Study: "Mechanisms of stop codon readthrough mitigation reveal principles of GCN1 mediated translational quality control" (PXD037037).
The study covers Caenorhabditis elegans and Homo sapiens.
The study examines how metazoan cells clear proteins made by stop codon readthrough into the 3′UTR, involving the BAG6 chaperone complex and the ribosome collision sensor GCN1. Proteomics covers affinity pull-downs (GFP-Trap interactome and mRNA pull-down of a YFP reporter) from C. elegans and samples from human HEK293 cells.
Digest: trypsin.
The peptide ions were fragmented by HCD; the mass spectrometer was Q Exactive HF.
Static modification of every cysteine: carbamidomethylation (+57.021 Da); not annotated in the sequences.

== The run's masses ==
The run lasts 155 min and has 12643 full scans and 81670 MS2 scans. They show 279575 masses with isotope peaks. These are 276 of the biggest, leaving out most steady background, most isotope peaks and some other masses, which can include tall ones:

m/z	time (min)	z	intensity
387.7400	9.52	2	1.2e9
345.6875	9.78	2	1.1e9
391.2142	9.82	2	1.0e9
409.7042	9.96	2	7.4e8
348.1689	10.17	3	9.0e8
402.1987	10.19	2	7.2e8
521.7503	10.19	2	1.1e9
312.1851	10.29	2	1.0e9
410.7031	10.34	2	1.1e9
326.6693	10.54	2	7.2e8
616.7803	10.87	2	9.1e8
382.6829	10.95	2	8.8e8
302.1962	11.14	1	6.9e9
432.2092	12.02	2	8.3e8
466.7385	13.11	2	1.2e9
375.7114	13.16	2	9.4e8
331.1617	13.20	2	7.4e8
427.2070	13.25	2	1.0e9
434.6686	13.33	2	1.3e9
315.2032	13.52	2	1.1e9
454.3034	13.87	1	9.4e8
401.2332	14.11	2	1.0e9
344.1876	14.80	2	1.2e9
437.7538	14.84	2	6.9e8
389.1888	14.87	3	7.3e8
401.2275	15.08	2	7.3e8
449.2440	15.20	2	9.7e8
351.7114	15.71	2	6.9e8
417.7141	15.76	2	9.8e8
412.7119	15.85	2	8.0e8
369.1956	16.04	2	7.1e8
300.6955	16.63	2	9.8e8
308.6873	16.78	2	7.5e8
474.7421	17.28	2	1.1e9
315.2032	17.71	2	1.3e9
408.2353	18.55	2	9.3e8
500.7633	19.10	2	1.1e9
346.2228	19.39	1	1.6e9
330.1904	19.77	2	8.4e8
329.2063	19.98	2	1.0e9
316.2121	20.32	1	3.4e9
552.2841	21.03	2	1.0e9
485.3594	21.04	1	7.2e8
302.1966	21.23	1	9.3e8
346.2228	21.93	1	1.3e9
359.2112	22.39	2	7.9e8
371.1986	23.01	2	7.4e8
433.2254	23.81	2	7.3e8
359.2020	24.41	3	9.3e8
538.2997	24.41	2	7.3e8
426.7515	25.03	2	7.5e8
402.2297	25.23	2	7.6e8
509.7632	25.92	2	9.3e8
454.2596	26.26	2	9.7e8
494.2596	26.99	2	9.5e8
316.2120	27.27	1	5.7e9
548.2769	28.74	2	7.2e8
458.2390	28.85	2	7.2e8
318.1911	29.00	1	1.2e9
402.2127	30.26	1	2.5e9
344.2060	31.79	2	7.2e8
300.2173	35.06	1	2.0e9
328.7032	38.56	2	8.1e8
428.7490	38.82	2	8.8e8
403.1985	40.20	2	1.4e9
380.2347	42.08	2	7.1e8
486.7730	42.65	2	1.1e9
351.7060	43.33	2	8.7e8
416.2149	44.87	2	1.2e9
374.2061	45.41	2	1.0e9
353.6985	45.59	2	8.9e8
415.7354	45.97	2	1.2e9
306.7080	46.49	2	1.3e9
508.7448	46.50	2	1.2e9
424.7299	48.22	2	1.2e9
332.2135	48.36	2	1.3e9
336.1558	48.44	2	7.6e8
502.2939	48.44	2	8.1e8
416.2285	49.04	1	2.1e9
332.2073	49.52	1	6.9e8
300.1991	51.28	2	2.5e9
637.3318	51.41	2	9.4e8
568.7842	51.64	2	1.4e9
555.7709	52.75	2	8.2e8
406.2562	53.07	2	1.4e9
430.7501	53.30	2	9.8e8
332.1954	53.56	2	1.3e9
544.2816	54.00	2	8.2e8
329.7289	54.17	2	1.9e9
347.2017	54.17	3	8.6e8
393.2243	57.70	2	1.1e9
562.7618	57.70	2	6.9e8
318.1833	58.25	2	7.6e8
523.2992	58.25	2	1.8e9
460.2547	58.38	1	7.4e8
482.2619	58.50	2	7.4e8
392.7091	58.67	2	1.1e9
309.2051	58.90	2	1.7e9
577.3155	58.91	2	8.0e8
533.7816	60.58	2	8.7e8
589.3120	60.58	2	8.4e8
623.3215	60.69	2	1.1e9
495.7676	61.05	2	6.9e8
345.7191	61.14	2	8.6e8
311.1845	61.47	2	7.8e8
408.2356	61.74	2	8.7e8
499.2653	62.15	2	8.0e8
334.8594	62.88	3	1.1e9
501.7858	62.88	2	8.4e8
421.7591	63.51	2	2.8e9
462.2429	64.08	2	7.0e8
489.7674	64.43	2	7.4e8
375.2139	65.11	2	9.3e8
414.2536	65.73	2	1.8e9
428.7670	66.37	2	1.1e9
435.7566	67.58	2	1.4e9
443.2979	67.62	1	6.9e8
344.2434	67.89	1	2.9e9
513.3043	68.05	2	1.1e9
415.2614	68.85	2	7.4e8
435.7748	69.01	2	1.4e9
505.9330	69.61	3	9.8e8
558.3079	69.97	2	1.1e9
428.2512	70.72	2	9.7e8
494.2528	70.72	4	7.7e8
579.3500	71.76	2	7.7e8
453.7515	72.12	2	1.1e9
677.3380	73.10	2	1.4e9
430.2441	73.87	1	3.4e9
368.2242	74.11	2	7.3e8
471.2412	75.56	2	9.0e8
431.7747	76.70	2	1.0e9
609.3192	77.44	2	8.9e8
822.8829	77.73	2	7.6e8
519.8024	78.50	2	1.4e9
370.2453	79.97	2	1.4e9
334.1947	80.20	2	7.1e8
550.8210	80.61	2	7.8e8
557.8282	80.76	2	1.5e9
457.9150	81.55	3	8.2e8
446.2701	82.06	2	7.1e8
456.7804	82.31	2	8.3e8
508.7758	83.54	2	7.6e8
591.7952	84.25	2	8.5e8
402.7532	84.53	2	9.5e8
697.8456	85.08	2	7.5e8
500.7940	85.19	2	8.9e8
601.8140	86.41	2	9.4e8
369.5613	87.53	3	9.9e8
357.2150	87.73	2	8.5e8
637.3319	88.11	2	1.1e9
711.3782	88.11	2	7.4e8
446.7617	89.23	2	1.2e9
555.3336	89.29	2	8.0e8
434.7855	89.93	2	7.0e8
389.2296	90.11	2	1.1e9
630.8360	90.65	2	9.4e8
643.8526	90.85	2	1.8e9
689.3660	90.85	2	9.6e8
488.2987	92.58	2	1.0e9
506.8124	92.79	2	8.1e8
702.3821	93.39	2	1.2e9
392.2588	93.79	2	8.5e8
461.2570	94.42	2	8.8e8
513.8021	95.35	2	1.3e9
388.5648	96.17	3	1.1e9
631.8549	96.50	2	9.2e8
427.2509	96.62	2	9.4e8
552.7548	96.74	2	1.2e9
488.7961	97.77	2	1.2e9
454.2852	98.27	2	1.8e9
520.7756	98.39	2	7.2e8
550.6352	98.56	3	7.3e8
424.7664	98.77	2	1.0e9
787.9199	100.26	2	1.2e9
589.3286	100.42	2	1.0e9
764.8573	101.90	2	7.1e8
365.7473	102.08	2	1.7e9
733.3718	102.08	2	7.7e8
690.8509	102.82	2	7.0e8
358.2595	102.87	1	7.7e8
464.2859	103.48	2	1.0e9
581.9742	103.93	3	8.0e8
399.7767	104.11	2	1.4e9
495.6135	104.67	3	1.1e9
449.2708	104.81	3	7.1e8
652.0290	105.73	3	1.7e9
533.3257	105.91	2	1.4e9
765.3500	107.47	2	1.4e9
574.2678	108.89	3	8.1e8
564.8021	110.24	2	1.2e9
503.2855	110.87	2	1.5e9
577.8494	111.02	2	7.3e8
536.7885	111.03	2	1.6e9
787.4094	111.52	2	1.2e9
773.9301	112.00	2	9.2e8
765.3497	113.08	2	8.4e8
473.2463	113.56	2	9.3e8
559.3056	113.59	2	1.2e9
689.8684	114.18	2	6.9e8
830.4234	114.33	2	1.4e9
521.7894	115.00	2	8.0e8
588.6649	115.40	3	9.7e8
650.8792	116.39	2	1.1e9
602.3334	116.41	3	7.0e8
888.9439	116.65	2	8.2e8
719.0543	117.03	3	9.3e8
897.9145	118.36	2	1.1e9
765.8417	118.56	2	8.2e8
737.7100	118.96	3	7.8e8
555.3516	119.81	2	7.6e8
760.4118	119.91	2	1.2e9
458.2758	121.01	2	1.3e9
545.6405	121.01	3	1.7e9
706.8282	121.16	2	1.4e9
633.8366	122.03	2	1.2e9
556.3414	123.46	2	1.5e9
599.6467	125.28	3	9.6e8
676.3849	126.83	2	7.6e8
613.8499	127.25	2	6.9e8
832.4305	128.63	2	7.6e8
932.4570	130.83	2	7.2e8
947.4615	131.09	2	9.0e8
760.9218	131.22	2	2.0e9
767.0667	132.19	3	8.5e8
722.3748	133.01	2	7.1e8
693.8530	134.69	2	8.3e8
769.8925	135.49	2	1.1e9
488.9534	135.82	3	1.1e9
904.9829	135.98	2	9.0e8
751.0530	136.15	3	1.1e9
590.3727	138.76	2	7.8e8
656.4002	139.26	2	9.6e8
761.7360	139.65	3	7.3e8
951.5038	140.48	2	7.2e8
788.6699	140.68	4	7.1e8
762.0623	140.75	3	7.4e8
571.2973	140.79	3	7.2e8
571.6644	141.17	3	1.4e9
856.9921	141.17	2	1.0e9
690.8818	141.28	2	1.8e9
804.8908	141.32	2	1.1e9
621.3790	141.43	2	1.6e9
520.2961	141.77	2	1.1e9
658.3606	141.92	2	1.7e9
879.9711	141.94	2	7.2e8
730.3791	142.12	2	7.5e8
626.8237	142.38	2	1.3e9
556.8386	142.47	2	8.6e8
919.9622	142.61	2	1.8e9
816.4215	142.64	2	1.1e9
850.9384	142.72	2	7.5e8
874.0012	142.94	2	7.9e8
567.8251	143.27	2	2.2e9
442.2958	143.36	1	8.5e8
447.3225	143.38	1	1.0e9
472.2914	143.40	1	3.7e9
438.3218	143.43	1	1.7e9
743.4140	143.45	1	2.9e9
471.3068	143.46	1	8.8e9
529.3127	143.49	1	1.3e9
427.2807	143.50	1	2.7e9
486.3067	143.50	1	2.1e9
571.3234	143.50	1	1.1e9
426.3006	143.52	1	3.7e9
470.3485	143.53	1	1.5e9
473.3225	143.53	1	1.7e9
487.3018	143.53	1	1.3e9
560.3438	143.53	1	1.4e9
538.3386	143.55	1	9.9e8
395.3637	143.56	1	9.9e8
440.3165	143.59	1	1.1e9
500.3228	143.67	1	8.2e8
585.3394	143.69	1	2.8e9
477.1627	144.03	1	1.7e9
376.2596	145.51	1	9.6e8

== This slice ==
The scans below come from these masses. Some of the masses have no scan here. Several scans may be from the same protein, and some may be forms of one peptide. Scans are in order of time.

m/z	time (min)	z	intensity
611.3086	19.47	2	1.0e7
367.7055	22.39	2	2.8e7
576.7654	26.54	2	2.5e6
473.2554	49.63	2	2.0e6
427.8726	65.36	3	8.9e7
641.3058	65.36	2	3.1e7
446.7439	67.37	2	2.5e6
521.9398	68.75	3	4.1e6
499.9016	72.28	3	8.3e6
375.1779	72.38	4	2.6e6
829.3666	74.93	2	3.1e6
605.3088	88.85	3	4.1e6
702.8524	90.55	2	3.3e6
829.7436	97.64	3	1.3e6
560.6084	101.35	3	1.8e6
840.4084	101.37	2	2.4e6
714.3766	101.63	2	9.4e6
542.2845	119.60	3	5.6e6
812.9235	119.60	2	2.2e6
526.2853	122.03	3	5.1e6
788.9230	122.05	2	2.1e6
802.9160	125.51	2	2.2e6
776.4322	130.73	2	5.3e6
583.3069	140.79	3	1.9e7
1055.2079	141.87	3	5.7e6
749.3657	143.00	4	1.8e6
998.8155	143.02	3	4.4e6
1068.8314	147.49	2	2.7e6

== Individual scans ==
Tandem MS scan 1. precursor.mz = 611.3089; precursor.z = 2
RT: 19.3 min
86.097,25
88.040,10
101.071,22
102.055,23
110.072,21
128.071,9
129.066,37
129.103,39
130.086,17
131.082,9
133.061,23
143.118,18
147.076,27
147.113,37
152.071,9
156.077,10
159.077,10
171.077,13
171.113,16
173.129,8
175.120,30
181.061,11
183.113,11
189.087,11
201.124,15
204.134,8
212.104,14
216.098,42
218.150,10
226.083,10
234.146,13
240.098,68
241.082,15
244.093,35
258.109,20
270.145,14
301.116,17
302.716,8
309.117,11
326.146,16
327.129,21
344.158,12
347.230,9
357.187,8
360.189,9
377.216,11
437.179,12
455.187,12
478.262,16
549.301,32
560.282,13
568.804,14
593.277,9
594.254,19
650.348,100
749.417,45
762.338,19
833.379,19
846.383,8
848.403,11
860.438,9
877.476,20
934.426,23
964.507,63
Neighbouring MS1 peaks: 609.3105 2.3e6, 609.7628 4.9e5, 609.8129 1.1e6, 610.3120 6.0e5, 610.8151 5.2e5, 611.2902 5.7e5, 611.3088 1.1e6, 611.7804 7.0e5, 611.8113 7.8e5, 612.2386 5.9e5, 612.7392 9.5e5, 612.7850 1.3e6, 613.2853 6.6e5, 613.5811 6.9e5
Fragment matches: 101.071: Q immonium, 102.055: a1, 175.120: y1, 240.098: b2-H2O, 241.082: b2-NH3, 258.109: b2, 326.146: QSQ-H2O internal, 327.129: b3-H2O, 344.158: QSQ internal, 360.189: y3-NH3, 377.216: y3, 455.187: b4-H2O, 478.262: y4, 549.301: y5, 650.348: y6, 749.417: y7, 877.476: y8, 964.507: y9
Call: EQSQVTATTTR
P(correct): 0.99
From: Pre-mRNA-splicing factor 8 homolog (prp-8, P34369)

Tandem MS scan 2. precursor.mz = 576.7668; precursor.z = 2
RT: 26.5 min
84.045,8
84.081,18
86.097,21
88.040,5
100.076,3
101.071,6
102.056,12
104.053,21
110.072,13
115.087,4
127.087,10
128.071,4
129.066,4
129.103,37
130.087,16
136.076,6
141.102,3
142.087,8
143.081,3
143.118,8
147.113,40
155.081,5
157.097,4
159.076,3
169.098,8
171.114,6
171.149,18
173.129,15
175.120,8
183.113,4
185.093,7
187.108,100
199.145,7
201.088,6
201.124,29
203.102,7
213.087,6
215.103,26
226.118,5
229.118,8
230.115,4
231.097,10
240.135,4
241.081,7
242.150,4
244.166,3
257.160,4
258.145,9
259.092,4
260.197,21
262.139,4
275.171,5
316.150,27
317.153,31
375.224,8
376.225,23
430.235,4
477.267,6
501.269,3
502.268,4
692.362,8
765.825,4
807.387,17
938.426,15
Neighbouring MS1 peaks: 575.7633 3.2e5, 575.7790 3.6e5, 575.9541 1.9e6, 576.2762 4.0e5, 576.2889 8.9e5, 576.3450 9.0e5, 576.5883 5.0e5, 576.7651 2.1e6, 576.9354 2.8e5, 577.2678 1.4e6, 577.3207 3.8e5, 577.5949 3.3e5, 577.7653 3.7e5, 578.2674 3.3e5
Fragment matches: 84.045: Q-NH3 immonium, 84.081: K-NH3 immonium, 88.040: a1, 101.071: Q immonium, 104.053: M immonium, 129.103: y1-H2O, 130.087: y1-NH3, 147.113: y1, 187.108: a2, 215.103: b2, 257.160: y2-H2O, 258.145: y2-NH3, 275.171: y2, 477.267: y4, 692.362: y6, 807.387: y7, 938.426: y8
Call: DVMDNTTTQK
P(correct): 0.99
From: Pre-mRNA-splicing factor 8 homolog (prp-8, P34369)

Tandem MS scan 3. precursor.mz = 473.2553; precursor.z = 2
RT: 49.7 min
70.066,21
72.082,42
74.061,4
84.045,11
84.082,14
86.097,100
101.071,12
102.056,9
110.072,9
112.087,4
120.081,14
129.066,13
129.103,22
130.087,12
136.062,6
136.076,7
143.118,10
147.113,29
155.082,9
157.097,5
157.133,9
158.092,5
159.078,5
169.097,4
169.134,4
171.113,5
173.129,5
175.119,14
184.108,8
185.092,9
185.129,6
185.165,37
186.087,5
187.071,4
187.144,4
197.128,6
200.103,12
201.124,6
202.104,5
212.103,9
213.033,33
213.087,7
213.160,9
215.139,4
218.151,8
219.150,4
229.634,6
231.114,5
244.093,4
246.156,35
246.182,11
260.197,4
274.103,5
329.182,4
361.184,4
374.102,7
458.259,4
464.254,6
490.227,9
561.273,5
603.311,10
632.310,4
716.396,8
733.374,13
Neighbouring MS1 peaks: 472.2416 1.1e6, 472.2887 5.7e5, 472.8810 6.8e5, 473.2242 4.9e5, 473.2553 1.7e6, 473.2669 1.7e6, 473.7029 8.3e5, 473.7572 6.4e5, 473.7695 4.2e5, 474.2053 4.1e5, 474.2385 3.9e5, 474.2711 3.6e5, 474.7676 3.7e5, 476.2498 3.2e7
Fragment matches: 74.061: T immonium, 84.045: E-H2O immonium, 86.097: L/I immonium, 101.071: a1, 102.056: E immonium, 112.087: R-NH3 immonium, 158.092: y1-NH3, 175.119: y1, 212.103: b2-H2O, 213.087: b2-NH3, 246.156: y2, 361.184: y3, 464.254: precursor-H2O^2, 490.227: y4, 603.311: y5, 716.396: y6
Call: QTLLEDAR
P(correct): 0.99
From: Insulin-degrading enzyme (CELE_F44E7.4, O16249)

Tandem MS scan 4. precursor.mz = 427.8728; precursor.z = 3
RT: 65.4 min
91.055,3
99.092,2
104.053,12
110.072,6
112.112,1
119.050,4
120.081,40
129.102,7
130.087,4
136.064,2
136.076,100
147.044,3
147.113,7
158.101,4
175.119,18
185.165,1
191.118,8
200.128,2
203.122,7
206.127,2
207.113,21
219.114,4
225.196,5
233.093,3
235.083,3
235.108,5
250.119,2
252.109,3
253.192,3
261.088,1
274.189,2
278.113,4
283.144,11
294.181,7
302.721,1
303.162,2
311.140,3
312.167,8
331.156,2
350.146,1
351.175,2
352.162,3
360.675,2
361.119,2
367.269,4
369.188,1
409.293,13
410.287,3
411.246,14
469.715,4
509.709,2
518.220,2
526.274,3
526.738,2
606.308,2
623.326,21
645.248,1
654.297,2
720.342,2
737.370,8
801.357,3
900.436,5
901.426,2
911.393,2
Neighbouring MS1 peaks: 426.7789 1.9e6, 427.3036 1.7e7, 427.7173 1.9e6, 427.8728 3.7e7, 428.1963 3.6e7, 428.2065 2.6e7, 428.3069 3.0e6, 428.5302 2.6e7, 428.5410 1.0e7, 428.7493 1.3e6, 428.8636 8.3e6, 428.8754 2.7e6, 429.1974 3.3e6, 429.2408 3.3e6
Fragment matches: 110.072: H immonium, 120.081: F immonium, 136.076: Y immonium, 175.119: y1, 191.118: AF-CO internal, 206.127: y3^2, 207.113: a2, 219.114: AF internal, 235.108: b2, 250.119: YN-CO internal, 274.189: y2, 278.113: YN internal, 283.144: FY-CO internal, 303.162: y5-H2O^2, 311.140: FY internal, 312.167: y5^2, 350.146: PDH internal, 352.162: DHV internal, 360.675: y6-NH3^2, 369.188: y6^2, 411.246: y3, 526.274: y4, 623.326: y5, 720.342: y6-NH3, 737.370: y6, 900.436: y7
Call: YAFYNPDHVR
P(correct): 0.99
From: NADH dehydrogenase [ubiquinone] 1 alpha subcomplex subunit 6 (nuo-3, O18236)

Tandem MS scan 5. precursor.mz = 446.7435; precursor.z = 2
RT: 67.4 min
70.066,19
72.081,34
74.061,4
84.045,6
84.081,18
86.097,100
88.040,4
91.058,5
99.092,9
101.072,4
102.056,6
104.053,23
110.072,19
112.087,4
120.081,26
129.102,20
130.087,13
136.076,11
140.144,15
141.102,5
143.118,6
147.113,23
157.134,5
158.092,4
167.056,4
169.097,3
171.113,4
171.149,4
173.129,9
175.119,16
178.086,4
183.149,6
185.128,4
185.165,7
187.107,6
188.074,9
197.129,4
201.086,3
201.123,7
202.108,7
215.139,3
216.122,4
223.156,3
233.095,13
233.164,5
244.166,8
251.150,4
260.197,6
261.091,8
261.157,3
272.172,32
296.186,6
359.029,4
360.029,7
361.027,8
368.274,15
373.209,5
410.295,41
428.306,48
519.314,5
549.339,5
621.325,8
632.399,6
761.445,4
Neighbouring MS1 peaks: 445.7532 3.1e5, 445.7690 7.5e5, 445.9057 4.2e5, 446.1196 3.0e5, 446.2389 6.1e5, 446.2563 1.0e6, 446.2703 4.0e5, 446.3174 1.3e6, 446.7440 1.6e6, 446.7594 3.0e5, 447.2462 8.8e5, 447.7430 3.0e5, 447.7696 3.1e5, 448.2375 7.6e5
Fragment matches: 74.061: T immonium, 84.045: E-H2O immonium, 84.081: K-NH3 immonium, 86.097: L/I immonium, 102.056: E immonium, 104.053: M immonium, 129.102: y1-H2O, 130.087: y1-NH3, 147.113: y1, 233.095: a2, 260.197: y2, 261.091: b2, 373.209: LSTA internal, 519.314: y5, 632.399: y6, 761.445: y7
Call: MELSTAIK
P(correct): 0.98
From: Glutathione synthetase (gss-1, Q21549)

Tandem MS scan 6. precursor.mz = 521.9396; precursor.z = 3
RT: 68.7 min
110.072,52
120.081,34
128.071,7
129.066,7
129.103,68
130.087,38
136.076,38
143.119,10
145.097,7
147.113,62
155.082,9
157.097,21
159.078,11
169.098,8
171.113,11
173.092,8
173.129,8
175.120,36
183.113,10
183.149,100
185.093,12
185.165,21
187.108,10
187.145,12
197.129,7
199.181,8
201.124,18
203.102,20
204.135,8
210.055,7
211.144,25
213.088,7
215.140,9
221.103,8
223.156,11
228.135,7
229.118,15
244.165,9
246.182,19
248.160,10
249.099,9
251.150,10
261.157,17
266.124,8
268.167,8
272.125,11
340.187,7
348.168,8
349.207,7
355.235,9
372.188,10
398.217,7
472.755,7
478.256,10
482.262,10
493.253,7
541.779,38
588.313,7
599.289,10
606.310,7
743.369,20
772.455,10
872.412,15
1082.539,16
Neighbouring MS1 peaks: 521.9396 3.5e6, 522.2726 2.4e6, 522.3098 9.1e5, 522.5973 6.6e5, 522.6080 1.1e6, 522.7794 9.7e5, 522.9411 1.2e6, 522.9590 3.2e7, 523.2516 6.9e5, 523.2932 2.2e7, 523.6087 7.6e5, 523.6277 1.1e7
Fragment matches: 110.072: H immonium, 129.103: y1-H2O, 130.087: y1-NH3, 143.119: IG-CO internal, 147.113: y1, 157.097: GV internal, 171.113: IG internal, 183.149: a2, 185.093: DP-CO internal, 203.102: TT internal, 211.144: b2, 213.088: DP internal, 248.160: y2, 266.124: HQ internal, 268.167: b3, 272.125: GVD internal, 340.187: PLE internal, 349.207: y3, 372.188: y6^2, 478.256: y4, 482.262: b5, 493.253: y8^2, 541.779: y9^2, 599.289: y10^2, 606.310: y5, 743.369: y6, 872.412: y7
Call: PIGVDPLEHQETTK
P(correct): 0.99
From: Insulin-degrading enzyme (CELE_F44E7.4, O16249)

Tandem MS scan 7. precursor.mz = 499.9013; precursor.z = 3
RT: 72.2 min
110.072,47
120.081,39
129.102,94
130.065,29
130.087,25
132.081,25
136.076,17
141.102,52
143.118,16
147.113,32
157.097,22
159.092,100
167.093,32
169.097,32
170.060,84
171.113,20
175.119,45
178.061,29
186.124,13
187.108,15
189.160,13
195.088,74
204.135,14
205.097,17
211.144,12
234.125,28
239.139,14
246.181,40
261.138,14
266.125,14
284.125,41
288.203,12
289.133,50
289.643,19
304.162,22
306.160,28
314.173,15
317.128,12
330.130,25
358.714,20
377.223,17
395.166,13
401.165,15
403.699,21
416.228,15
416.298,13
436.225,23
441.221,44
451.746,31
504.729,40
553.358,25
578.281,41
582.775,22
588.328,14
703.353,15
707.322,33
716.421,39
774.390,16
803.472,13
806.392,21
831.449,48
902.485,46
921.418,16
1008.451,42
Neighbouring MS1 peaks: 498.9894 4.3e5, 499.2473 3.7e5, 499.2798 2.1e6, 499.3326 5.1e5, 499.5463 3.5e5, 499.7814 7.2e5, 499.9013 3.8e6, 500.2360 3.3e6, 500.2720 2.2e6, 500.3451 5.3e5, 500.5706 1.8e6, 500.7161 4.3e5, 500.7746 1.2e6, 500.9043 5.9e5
Fragment matches: 110.072: H immonium, 120.081: F immonium, 159.092: W immonium, 175.119: y1, 289.643: y4^2, 304.162: y2, 306.160: a2, 403.699: y6^2, 441.221: y3, 504.729: y8^2, 578.281: y4, 582.775: y10^2, 707.322: y5, 806.392: y6, 921.418: y7, 1008.451: y8
Call: WFGVSDVEHHER
P(correct): 0.99
From: NADH dehydrogenase [ubiquinone] 1 beta subcomplex subunit 5, mitochondrial (ndub-5, H2KYV1)

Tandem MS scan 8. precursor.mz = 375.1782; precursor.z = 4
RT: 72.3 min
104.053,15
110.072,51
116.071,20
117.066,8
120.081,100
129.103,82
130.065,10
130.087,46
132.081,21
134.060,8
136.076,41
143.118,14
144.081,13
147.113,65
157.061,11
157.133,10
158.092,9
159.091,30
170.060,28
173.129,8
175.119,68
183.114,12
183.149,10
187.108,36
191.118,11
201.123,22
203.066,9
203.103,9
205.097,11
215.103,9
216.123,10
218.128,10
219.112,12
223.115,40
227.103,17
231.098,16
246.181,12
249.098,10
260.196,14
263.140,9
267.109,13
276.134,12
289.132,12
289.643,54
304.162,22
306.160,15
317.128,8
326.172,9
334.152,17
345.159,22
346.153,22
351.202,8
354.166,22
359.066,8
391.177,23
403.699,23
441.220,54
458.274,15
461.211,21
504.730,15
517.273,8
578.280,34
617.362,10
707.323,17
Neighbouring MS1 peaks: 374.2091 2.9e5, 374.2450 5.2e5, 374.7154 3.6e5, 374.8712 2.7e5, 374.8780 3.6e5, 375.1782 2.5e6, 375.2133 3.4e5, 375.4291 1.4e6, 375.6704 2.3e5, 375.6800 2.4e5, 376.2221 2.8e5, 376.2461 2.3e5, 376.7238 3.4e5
Same neutral mass as scan 7, at another charge and at about the same time. Shared peaks include that scan's y1, y2, y3, y4, y4^2, y5, y6^2 and y8^2.
Fragment matches: 110.072: H immonium, 120.081: F immonium, 158.092: y1-NH3, 159.091: W immonium, 175.119: y1, 187.108: VS internal, 203.066: SD internal, 205.097: FG internal, 215.103: DV internal, 249.098: EH-H2O internal, 267.109: EH internal, 289.643: y4^2, 304.162: y2, 306.160: a2, 334.152: b2, 345.159: y5-H2O^2, 354.166: y5^2, 391.177: b3, 403.699: y6^2, 441.220: y3, 461.211: y7^2, 504.730: y8^2, 578.280: y4, 707.323: y5
Call: WFGVSDVEHHER
P(correct): 0.99
From: NADH dehydrogenase [ubiquinone] 1 beta subcomplex subunit 5, mitochondrial (ndub-5, H2KYV1)

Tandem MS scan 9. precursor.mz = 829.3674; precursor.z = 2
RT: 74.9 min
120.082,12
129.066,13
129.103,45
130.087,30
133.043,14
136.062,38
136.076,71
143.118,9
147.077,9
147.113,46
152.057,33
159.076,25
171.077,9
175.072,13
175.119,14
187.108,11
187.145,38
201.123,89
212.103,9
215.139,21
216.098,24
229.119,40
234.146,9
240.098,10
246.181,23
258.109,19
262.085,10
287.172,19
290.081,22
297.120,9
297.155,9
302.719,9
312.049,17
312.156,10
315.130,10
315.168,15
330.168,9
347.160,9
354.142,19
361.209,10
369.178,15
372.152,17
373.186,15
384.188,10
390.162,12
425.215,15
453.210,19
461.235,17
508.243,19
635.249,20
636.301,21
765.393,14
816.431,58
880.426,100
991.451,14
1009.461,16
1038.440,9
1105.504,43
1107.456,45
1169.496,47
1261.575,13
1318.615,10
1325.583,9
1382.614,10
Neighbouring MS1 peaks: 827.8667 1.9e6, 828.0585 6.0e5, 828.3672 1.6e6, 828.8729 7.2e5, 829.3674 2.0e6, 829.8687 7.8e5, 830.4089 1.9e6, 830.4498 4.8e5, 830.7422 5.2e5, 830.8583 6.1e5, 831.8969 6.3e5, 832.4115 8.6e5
Fragment matches: 120.082: F immonium, 129.103: y1-H2O, 130.087: y1-NH3, 133.043: C(cam) immonium, 147.077: a2, 147.113: y1, 175.072: b2, 216.098: TGG internal, 246.181: y2, 258.109: b3-H2O, 315.130: b4-H2O, 315.168: TGGV internal, 361.209: y3, 372.152: b5-H2O, 373.186: PFQ internal, 390.162: b5, 508.243: y4, 635.249: PFQM(+15.99)D internal, 636.301: y5, 816.431: y7-CH4SO, 880.426: y7, 991.451: y8-H2O, 1009.461: y8, 1105.504: y9-CH4SO, 1169.496: y9, 1318.615: y12-CH4SO, 1325.583: y11, 1382.614: y12
Call: SSTGGVCEPFQM(+15.99)DVK
P(correct): 0.99
From: Uncharacterized oxidoreductase F53C11.3 (decr-1.1, Q93761)

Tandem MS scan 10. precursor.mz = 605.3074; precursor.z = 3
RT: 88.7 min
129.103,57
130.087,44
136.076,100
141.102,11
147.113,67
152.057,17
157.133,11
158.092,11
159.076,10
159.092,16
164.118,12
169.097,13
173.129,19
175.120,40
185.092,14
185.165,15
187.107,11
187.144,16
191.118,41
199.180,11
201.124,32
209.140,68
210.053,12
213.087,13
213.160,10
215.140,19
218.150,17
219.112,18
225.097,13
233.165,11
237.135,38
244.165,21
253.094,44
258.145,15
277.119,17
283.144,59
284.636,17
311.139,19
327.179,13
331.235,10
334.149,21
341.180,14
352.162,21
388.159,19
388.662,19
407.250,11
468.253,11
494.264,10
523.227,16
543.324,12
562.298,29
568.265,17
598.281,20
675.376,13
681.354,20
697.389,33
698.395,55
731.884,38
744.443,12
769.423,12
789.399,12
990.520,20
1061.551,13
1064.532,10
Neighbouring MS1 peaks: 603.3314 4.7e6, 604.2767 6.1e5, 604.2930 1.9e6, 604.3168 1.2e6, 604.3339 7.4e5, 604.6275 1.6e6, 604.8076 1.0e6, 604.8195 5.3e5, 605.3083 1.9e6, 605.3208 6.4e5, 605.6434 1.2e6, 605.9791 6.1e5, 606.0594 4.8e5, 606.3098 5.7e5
Fragment matches: 129.103: y1-H2O, 130.087: y1-NH3, 147.113: y1, 209.140: a2, 237.135: b2, 258.145: y2-H2O, 334.149: b3-H2O, 352.162: b3, 468.253: y7^2, 731.884: y12^2, 789.399: y13^2, 1064.532: y8
Call: HVDPSTLEIRFENEK
P(correct): 0.90
From: Pre-rRNA-processing protein Ipi1 N-terminal domain-containing protein (CELE_Y48A6C.4, Q9XWK5)

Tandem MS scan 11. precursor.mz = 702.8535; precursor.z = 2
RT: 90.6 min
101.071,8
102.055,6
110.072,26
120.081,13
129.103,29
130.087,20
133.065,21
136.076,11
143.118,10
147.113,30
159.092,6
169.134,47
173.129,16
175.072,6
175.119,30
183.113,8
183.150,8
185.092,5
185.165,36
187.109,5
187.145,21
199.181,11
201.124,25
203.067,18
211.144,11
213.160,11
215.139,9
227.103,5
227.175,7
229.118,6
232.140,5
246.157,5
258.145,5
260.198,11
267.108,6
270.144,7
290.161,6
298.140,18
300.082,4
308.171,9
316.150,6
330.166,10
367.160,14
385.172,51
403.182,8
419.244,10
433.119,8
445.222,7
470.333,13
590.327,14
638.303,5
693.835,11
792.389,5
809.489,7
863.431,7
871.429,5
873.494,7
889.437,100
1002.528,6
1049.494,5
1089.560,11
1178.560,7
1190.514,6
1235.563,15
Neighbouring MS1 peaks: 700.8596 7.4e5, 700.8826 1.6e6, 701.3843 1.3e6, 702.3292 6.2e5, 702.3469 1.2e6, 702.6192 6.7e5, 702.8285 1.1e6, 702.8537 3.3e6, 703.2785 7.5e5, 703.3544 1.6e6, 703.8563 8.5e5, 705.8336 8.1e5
Fragment matches: 175.072: a2, 175.119: y1, 203.067: b2, 298.140: b3-H2O, 316.150: b3, 385.172: b4-H2O, 403.182: b4, 445.222: y9^2, 590.327: y6, 792.389: y8, 871.429: y9-H2O, 889.437: y9, 1002.528: y10, 1089.560: y11
Call: DSISIPSDSGASLR
P(correct): 0.99
From: Embryonic mRna (mRNA) Anterior (era-1, O45146)

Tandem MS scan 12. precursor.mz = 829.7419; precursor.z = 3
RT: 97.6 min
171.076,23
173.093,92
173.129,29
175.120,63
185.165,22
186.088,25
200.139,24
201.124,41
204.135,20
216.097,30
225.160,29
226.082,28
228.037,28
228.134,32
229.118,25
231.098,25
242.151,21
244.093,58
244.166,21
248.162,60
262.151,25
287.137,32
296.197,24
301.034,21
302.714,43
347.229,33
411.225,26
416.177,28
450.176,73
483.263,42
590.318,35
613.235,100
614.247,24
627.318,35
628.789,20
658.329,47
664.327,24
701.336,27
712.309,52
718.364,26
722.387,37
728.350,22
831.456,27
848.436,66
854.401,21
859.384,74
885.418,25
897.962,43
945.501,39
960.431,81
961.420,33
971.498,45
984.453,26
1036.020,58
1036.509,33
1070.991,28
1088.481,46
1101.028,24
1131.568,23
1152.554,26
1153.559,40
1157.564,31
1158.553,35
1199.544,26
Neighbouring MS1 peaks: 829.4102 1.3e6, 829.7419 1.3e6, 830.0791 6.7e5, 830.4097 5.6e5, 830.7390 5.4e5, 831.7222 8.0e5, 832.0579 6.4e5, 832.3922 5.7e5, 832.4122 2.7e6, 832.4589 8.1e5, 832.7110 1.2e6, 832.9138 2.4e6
Fragment matches: 173.093: b2, 248.162: y2, 287.137: b3, 347.229: y3, 416.177: b4, 590.318: y5, 628.789: b11^2, 701.336: y6-NH3, 718.364: y6, 831.456: y7, 848.436: y14^2, 897.962: y15^2, 945.501: y8, 971.498: y16^2, 1036.020: y17^2, 1131.568: y9, 1157.564: y19^2, 1199.544: b10
Call: TANEEFVHRDGVWNLQNEVTK via the M+1 peak
P(correct): 0.99
From: Pre-mRNA-splicing factor 8 homolog (prp-8, P34369)

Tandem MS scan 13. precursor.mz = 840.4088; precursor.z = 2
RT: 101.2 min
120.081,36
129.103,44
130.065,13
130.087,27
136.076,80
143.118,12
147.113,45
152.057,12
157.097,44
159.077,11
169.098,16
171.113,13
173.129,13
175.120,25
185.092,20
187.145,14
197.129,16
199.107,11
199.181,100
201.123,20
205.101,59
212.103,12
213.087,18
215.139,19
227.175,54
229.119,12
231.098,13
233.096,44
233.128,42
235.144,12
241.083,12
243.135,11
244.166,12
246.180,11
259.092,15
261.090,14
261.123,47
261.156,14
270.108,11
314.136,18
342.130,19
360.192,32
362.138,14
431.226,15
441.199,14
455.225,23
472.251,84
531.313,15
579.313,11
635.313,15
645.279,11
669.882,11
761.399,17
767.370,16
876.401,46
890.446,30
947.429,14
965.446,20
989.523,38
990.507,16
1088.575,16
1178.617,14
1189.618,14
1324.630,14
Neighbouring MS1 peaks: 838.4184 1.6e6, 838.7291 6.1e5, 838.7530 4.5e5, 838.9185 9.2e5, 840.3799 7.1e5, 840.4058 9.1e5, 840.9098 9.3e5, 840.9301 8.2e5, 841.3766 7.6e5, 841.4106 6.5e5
Fragment matches: 129.103: y1-H2O, 130.087: y1-NH3, 147.113: y1, 205.101: a2, 233.096: b2, 246.180: y2, 362.138: b3, 531.313: y5, 761.399: y7, 890.446: y8, 989.523: y9, 1088.575: y10, 1189.618: y11
Call: TMEETVVETEGEVVK
P(correct): 0.99
From: Arrestin C-terminal-like domain-containing protein (arrd-25, Q17624)

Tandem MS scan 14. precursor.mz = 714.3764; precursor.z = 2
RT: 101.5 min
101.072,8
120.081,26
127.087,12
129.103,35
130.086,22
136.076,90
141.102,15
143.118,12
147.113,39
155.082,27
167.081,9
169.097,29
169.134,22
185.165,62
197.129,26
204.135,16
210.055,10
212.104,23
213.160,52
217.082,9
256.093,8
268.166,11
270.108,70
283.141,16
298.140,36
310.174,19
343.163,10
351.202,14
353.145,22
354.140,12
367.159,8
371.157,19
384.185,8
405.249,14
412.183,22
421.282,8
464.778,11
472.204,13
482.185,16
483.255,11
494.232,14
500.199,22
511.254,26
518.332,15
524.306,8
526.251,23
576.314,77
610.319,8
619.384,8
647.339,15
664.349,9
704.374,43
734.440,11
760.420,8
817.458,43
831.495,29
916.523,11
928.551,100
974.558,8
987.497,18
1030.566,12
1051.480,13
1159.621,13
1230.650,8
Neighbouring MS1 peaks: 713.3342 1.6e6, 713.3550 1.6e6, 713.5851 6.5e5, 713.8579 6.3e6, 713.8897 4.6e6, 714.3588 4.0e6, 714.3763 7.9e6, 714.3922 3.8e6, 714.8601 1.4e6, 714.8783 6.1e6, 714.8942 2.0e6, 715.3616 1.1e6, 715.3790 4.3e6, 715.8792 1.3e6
Fragment matches: 127.087: a2, 129.103: y1-H2O, 130.086: y1-NH3, 136.076: Y immonium, 147.113: y1, 155.082: b2, 270.108: b3, 310.174: y2, 343.163: a4, 353.145: b4-H2O, 371.157: b4, 405.249: PPPL internal, 421.282: PPLL internal, 464.778: y8^2, 472.204: a5, 482.185: b5-H2O, 500.199: b5, 518.332: PPPLL internal, 524.306: y4, 619.384: y5-H2O, 734.440: y6, 831.495: y7, 928.551: y8
Call: PGDTEPPPLLTYK
P(correct): 0.99
From: Pre-mRNA-splicing factor 8 homolog (prp-8, P34369)

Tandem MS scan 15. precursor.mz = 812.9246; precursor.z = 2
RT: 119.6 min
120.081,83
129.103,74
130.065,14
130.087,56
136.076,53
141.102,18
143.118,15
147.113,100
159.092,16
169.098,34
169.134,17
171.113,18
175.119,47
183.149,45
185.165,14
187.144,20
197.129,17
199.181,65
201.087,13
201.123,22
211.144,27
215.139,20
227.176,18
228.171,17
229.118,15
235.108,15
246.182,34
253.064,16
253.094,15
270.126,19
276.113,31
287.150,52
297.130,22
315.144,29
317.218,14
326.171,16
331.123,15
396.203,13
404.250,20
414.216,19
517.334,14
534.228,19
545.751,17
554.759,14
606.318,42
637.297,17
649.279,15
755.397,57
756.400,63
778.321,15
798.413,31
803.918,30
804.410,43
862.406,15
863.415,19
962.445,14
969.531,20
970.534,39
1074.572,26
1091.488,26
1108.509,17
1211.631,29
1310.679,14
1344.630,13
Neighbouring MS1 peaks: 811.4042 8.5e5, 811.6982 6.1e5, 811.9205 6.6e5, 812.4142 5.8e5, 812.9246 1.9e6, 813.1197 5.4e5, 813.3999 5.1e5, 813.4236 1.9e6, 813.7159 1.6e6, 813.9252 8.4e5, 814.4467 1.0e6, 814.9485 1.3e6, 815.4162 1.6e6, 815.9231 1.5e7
Fragment matches: 129.103: y1-H2O, 130.087: y1-NH3, 147.113: y1, 159.092: W immonium, 228.171: y2-H2O, 246.182: y2, 287.150: a2, 297.130: b2-H2O, 315.144: b2, 317.218: y3, 396.203: b3-H2O, 404.250: y4, 414.216: b3, 517.334: y5, 545.751: b9-H2O^2, 554.759: b9^2, 606.318: y11^2, 649.279: b5-NH3, 778.321: b6-NH3, 803.918: precursor-H2O^2, 804.410: precursor-NH3^2, 962.445: b8-NH3, 1074.572: y10, 1091.488: b9-NH3, 1108.509: b9, 1211.631: y11, 1310.679: y12
Call: QWVHDELAELSAVK
P(correct): 0.99
From: Insulin-degrading enzyme (CELE_F44E7.4, O16249)

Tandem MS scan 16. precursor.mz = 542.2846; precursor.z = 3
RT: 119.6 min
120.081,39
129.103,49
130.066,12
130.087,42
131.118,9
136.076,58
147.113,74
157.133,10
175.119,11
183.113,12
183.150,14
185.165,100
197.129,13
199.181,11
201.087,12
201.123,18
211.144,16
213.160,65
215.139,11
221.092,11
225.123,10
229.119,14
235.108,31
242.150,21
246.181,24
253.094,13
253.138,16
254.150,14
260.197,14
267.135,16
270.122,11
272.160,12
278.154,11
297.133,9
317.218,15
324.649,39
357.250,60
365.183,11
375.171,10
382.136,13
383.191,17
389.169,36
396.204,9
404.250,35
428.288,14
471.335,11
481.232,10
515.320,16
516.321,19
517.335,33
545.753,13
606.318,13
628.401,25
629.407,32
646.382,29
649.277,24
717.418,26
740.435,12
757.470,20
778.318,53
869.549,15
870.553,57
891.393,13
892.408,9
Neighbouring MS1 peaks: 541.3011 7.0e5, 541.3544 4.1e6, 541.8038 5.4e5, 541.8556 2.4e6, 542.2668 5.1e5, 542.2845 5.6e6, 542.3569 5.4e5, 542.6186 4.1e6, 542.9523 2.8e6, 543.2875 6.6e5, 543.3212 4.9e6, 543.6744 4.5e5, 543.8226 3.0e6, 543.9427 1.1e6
The same neutral mass as scan 15, at another charge and at about the same time. The peaks in common include that scan's y1, y2, y3, y4, y5 and y11^2.
Fragment matches: 129.103: y1-H2O, 130.087: y1-NH3, 147.113: y1, 246.181: y2, 254.150: LSA-H2O internal, 267.135: b4-H2O^2, 272.160: LSA internal, 297.133: b2-H2O, 317.218: y3, 324.649: b5-H2O^2, 382.136: HDE internal, 389.169: b6-H2O^2, 396.204: b3-H2O, 404.250: y4, 481.232: b8-H2O^2, 517.335: y5, 545.753: b9-H2O^2, 606.318: y11^2, 646.382: y6, 649.277: b5-NH3, 717.418: y7, 778.318: b6-NH3, 891.393: b7-NH3
Call: QWVHDELAELSAVK
P(correct): 0.99
From: Insulin-degrading enzyme (CELE_F44E7.4, O16249)
Probable second peptide in the scan: VILQLSAPLK, charge 2, m/z 541.35; its peaks: 213.160: b2, 260.197: y2, 357.250: y3, 428.288: y4, 515.320: y5, 628.401: y6, 869.549: y8

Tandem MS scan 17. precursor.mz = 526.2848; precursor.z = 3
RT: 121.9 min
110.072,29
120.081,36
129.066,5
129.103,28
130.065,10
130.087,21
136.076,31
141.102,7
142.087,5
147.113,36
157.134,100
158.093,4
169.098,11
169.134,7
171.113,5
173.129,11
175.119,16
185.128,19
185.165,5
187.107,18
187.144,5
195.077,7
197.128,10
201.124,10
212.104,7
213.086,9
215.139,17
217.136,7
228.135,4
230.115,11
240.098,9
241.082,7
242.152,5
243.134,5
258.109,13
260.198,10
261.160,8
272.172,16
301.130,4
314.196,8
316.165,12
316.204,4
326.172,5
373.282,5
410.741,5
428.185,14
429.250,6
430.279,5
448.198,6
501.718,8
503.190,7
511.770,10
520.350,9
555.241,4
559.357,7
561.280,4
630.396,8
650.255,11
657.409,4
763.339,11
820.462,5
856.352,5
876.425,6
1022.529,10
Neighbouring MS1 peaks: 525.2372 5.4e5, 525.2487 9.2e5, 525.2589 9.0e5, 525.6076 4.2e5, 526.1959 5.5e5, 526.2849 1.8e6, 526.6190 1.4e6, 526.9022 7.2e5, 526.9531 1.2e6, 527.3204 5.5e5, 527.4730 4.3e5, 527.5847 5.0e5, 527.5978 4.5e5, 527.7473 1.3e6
Fragment matches: 110.072: H immonium, 120.081: F immonium, 129.103: y1-H2O, 130.087: y1-NH3, 136.076: Y immonium, 147.113: y1, 157.134: a2, 173.129: IS-CO internal, 185.128: b2, 187.144: y3^2, 201.124: IS internal, 215.139: EI-CO internal, 230.115: QE-CO internal, 240.098: QE-H2O internal, 242.152: IQ internal, 243.134: EI internal, 258.109: QE internal, 260.198: y2, 261.160: FL internal, 301.130: YH internal, 373.282: y3, 410.741: y6^2, 448.198: YHF internal, 503.190: SDYH internal, 511.770: y8^2, 520.350: y4, 561.280: YHFL internal, 657.409: y5, 820.462: y6, 1022.529: y8
Call: AIQEISDYHFLIK
P(correct): 0.99
From: UDP-glucuronosyltransferase (ugt-49, Q17399)

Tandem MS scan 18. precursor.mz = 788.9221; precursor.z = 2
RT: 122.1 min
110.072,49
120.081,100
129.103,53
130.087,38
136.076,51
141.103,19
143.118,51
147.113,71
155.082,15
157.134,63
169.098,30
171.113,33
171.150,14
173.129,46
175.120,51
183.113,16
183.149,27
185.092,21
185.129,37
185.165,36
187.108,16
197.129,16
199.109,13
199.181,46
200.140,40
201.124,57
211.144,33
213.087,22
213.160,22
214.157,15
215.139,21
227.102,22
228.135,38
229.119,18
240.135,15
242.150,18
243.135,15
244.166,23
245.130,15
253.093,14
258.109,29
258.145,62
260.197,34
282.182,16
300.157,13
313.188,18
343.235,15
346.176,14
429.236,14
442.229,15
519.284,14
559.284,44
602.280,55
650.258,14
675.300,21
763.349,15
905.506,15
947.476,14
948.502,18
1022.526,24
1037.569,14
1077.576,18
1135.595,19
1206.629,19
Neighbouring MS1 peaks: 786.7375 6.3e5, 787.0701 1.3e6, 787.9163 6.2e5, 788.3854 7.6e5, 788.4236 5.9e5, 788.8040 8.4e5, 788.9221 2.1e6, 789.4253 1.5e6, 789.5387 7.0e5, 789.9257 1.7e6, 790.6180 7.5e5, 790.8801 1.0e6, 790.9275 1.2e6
Same neutral mass as scan 17, at another charge and at about the same time. The peaks in common include that scan's b2, y1, y2 and y8.
Fragment matches: 110.072: H immonium, 120.081: F immonium, 129.103: y1-H2O, 130.087: y1-NH3, 136.076: Y immonium, 147.113: y1, 157.134: a2, 185.129: b2, 260.197: y2, 313.188: b3, 442.229: b4, 1022.526: y8
Call: AIQEISDYHFLIK
P(correct): 0.99
From: UDP-glucuronosyltransferase (ugt-49, Q17399)

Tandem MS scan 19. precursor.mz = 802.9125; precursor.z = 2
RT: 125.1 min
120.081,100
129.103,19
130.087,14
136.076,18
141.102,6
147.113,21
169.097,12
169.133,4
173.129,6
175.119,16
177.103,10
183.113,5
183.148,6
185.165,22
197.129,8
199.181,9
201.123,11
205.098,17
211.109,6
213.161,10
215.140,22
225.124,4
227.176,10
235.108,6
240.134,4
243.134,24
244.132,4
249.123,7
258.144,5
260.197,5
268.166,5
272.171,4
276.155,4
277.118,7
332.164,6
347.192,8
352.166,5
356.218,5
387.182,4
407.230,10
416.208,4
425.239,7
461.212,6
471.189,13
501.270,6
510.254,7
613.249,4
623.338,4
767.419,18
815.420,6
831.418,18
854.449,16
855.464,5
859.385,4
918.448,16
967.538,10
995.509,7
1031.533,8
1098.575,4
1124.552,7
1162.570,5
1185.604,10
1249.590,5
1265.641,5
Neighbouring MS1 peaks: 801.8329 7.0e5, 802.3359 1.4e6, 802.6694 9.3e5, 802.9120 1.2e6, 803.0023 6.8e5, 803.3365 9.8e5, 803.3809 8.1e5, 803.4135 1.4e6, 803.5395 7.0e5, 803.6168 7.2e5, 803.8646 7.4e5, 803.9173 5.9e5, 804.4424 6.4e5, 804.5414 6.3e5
Fragment matches: 175.119: y1, 215.140: a2, 225.124: b2-H2O, 243.134: b2, 332.164: LSM internal, 356.218: b3, 416.208: y7^2, 425.239: b4-H2O, 767.419: y7-CH4SO, 831.418: y7, 854.449: y8-CH4SO, 918.448: y8, 967.538: y9-CH4SO, 1031.533: y9, 1098.575: y10-CH4SO, 1162.570: y10, 1185.604: y11-CH4SO
Call: ELLSMLSPANM(+15.99)QVR
P(correct): 0.99
From: Insulin-degrading enzyme (CELE_F44E7.4, O16249)

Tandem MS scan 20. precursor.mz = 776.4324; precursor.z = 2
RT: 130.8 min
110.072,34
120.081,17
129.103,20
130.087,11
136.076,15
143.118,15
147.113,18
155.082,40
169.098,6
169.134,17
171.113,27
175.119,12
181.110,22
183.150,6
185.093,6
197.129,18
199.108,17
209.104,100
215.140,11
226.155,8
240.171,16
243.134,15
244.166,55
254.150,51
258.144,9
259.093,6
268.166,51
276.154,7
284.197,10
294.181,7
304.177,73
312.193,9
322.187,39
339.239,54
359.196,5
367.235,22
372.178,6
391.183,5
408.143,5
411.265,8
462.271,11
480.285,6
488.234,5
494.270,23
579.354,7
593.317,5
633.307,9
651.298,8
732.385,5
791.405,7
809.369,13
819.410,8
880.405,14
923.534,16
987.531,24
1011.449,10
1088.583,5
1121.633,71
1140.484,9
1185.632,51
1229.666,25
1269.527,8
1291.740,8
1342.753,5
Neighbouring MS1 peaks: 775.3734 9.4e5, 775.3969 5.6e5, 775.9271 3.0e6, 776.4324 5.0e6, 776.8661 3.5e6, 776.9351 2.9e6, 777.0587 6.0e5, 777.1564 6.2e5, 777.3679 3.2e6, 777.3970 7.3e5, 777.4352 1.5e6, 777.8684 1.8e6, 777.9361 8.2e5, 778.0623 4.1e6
Fragment matches: 169.134: a2, 175.119: y1, 197.129: b2, 226.155: a3, 254.150: b3, 339.239: a4, 367.235: b4, 462.271: y8-CH4SO^2, 494.270: y8^2, 593.317: y10^2, 791.405: y6, 923.534: y8-CH4SO, 987.531: y8, 1088.583: y9, 1121.633: y10-CH4SO, 1185.632: y10, 1291.740: y12-CH4SO
Call: VPGLPTPVENM(+15.99)ILR
P(correct): 0.99
From: Pre-mRNA-splicing factor 8 homolog (prp-8, P34369)

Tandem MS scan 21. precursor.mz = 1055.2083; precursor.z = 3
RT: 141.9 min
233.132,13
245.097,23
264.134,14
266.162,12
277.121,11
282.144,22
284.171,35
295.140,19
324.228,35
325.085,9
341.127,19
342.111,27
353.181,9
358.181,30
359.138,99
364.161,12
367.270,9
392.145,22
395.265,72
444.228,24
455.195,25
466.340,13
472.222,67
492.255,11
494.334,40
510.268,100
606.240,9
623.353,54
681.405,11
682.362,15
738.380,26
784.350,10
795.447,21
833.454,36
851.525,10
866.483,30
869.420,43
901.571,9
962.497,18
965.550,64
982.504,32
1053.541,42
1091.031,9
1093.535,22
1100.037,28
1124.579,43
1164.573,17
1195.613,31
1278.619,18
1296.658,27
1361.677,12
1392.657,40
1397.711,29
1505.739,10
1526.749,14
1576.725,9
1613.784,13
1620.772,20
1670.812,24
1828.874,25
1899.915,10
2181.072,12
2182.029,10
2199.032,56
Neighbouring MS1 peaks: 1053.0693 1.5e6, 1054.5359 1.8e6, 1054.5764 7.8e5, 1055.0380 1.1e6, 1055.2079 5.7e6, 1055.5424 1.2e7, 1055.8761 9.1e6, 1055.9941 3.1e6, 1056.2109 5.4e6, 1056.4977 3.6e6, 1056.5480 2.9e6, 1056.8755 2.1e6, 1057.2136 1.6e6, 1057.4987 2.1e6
Fragment matches: 245.097: PM(+15.99) internal, 266.162: y2-H2O, 284.171: y2, 295.140: b3-CH4SO, 324.228: LPL internal, 341.127: b3-H2O, 342.111: b3-NH3, 358.181: PM(+15.99)L internal, 359.138: b3, 364.161: PEH internal, 395.265: PLIA internal, 444.228: a4, 455.195: b4-NH3, 472.222: b4, 492.255: y4-H2O, 494.334: PLIAV internal, 510.268: y4, 623.353: y5, 681.405: PM(+15.99)LPLI internal, 682.362: b6, 738.380: y6, 795.447: b7, 866.483: b8, 869.420: y7, 965.550: b9, 982.504: y8, 1053.541: y9, 1091.031: y22-H2O^2, 1100.037: y22^2, 1124.579: y10, 1195.613: y11, 1296.658: y12, 1397.711: y13, 1526.749: y14, 1613.784: y15, 1670.812: y16, 1828.874: y18, 1899.915: y19, 2181.072: y22-H2O, 2182.029: y22-NH3
Call: NPM(+15.99)LPLIAVPTTAGTGSETTAAAIMDLPEHK
P(correct): 0.99
From: Hydroxyacid-oxoacid transhydrogenase, mitochondrial (hphd-1, Q9U2M4)
Probable second peptide in the scan: FEDVDINNAMEPFLTAER, charge 2, m/z 1055.99; its peaks: 277.121: b2, 392.145: b3, 606.240: b5, 833.454: y7, 962.497: y8, 1093.535: y9, 1164.573: y10, 1278.619: y11, 1392.657: y12, 1505.739: y13, 1620.772: y14

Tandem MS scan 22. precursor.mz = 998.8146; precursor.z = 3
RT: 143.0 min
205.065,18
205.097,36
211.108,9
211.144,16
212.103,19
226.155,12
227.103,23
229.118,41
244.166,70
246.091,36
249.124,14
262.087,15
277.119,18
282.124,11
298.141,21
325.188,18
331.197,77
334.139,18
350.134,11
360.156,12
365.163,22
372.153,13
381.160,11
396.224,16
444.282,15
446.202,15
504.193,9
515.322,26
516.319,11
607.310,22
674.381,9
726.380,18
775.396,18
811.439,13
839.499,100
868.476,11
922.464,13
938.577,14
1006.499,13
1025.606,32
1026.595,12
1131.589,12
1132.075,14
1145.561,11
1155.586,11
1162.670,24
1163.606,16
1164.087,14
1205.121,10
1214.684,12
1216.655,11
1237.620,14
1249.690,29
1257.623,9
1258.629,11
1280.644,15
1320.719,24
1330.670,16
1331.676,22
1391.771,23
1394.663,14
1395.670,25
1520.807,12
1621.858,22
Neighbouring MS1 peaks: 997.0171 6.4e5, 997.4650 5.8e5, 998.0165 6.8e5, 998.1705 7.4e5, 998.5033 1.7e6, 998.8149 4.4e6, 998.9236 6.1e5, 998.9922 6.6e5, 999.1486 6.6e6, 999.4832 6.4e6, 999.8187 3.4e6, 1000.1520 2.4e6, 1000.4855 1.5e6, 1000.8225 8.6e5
Fragment matches: 205.065: b2, 205.097: GF internal, 212.103: PN internal, 226.155: y2-H2O, 229.118: DI internal, 244.166: y2, 249.124: FE-CO internal, 262.087: b3, 277.119: FE internal, 325.188: PNI internal, 331.197: y3, 334.139: GFE internal, 350.134: FSD internal, 396.224: PNIA internal, 444.282: y4, 515.322: y5, 811.439: y16^2, 839.499: y8, 938.577: y9, 1025.606: y10, 1155.586: y22^2, 1162.670: y11, 1249.690: y12, 1320.719: y13, 1391.771: y14, 1395.670: y26^2, 1520.807: y15, 1621.858: y16
Call: GM(+15.99)GFEFSDIEMLTEAASHSVPNIAISPK
P(correct): 0.90
Lower-ranked matches: GMGFEFSDIEM(+15.99)LTEAASHSVPNIAISPK, probability 0.05
The site of the modification is ambiguous.
From: Hydroxyacid-oxoacid transhydrogenase, mitochondrial (hphd-1, Q9U2M4)

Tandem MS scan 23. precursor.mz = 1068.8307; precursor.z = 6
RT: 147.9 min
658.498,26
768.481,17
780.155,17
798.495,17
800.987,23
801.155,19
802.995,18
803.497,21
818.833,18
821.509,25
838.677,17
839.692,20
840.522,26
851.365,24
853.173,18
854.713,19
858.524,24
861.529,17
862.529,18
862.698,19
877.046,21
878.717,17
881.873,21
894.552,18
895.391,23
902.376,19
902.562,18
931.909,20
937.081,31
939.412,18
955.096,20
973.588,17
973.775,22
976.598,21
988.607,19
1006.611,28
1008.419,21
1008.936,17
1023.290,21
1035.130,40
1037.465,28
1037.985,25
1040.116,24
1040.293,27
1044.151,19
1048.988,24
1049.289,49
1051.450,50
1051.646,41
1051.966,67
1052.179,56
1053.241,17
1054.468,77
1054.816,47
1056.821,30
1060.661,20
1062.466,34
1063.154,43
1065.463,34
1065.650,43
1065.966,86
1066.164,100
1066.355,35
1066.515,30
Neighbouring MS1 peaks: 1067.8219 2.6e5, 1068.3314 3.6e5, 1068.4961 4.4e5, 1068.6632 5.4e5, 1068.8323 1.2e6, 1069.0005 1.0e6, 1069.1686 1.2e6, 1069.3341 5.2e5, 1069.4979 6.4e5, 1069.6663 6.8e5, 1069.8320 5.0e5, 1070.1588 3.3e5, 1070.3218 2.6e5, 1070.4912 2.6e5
Fragment matches: none made
Call: no peptide assigned

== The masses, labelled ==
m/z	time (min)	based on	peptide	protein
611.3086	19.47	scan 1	EQSQVTATTTR	prp-8
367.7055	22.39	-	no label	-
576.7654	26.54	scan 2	DVMDNTTTQK	prp-8
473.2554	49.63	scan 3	QTLLEDAR	Insulin-degrading enzyme (O16249)
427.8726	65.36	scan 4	YAFYNPDHVR	nuo-3
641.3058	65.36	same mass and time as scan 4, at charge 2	YAFYNPDHVR	nuo-3
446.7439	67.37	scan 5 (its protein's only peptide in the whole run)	MELSTAIK	gss-1 (rests on one peptide)
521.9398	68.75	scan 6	PIGVDPLEHQETTK	Insulin-degrading enzyme (O16249)
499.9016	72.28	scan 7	WFGVSDVEHHER	ndub-5
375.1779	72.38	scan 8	WFGVSDVEHHER	ndub-5
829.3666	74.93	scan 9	SSTGGVCEPFQM(+15.99)DVK	decr-1.1
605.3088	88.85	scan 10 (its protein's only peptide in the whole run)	HVDPSTLEIRFENEK	Pre-rRNA-processing protein Ipi1 N-terminal domain-containing protein (Q9XWK5) (rests on one peptide)
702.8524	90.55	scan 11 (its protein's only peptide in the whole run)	DSISIPSDSGASLR	era-1 (rests on one peptide)
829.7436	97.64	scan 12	TANEEFVHRDGVWNLQNEVTK via the M+1 peak	prp-8
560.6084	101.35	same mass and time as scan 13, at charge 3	TMEETVVETEGEVVK	arrd-25
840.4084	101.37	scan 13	TMEETVVETEGEVVK	arrd-25
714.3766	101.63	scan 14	PGDTEPPPLLTYK	prp-8
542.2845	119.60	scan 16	QWVHDELAELSAVK	Insulin-degrading enzyme (O16249)
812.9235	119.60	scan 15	QWVHDELAELSAVK	Insulin-degrading enzyme (O16249)
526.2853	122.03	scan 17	AIQEISDYHFLIK	ugt-49
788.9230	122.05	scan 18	AIQEISDYHFLIK	ugt-49
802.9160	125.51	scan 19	ELLSMLSPANM(+15.99)QVR	Insulin-degrading enzyme (O16249)
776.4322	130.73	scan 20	VPGLPTPVENM(+15.99)ILR	prp-8
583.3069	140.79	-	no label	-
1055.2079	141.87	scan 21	NPM(+15.99)LPLIAVPTTAGTGSETTAAAIMDLPEHK	hphd-1
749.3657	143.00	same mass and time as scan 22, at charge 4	GM(+15.99)GFEFSDIEMLTEAASHSVPNIAISPK (site uncertain)	hphd-1
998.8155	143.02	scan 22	GM(+15.99)GFEFSDIEMLTEAASHSVPNIAISPK (site uncertain)	hphd-1
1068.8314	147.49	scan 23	no label	-

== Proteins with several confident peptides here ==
- Scans 1, 2, 12, 14 and 20: 5 peptides of Pre-mRNA-splicing factor 8 homolog (prp-8, P34369). These scans cover residues 720-733, 934-946, 1194-1214, 1643-1652 and 2028-2038 of its 2329 residues.
- Scans 3, 6, 15, 16 and 19: 4 peptides of Insulin-degrading enzyme (CELE_F44E7.4, O16249). These scans cover residues 245-252, 430-443, 488-501 and 1051-1064 of its 1067 residues.
- Scans 21 and 22: 2 peptides of Hydroxyacid-oxoacid transhydrogenase, mitochondrial (hphd-1, Q9U2M4). These scans cover residues 173-203 and 420-447 of its 465 residues.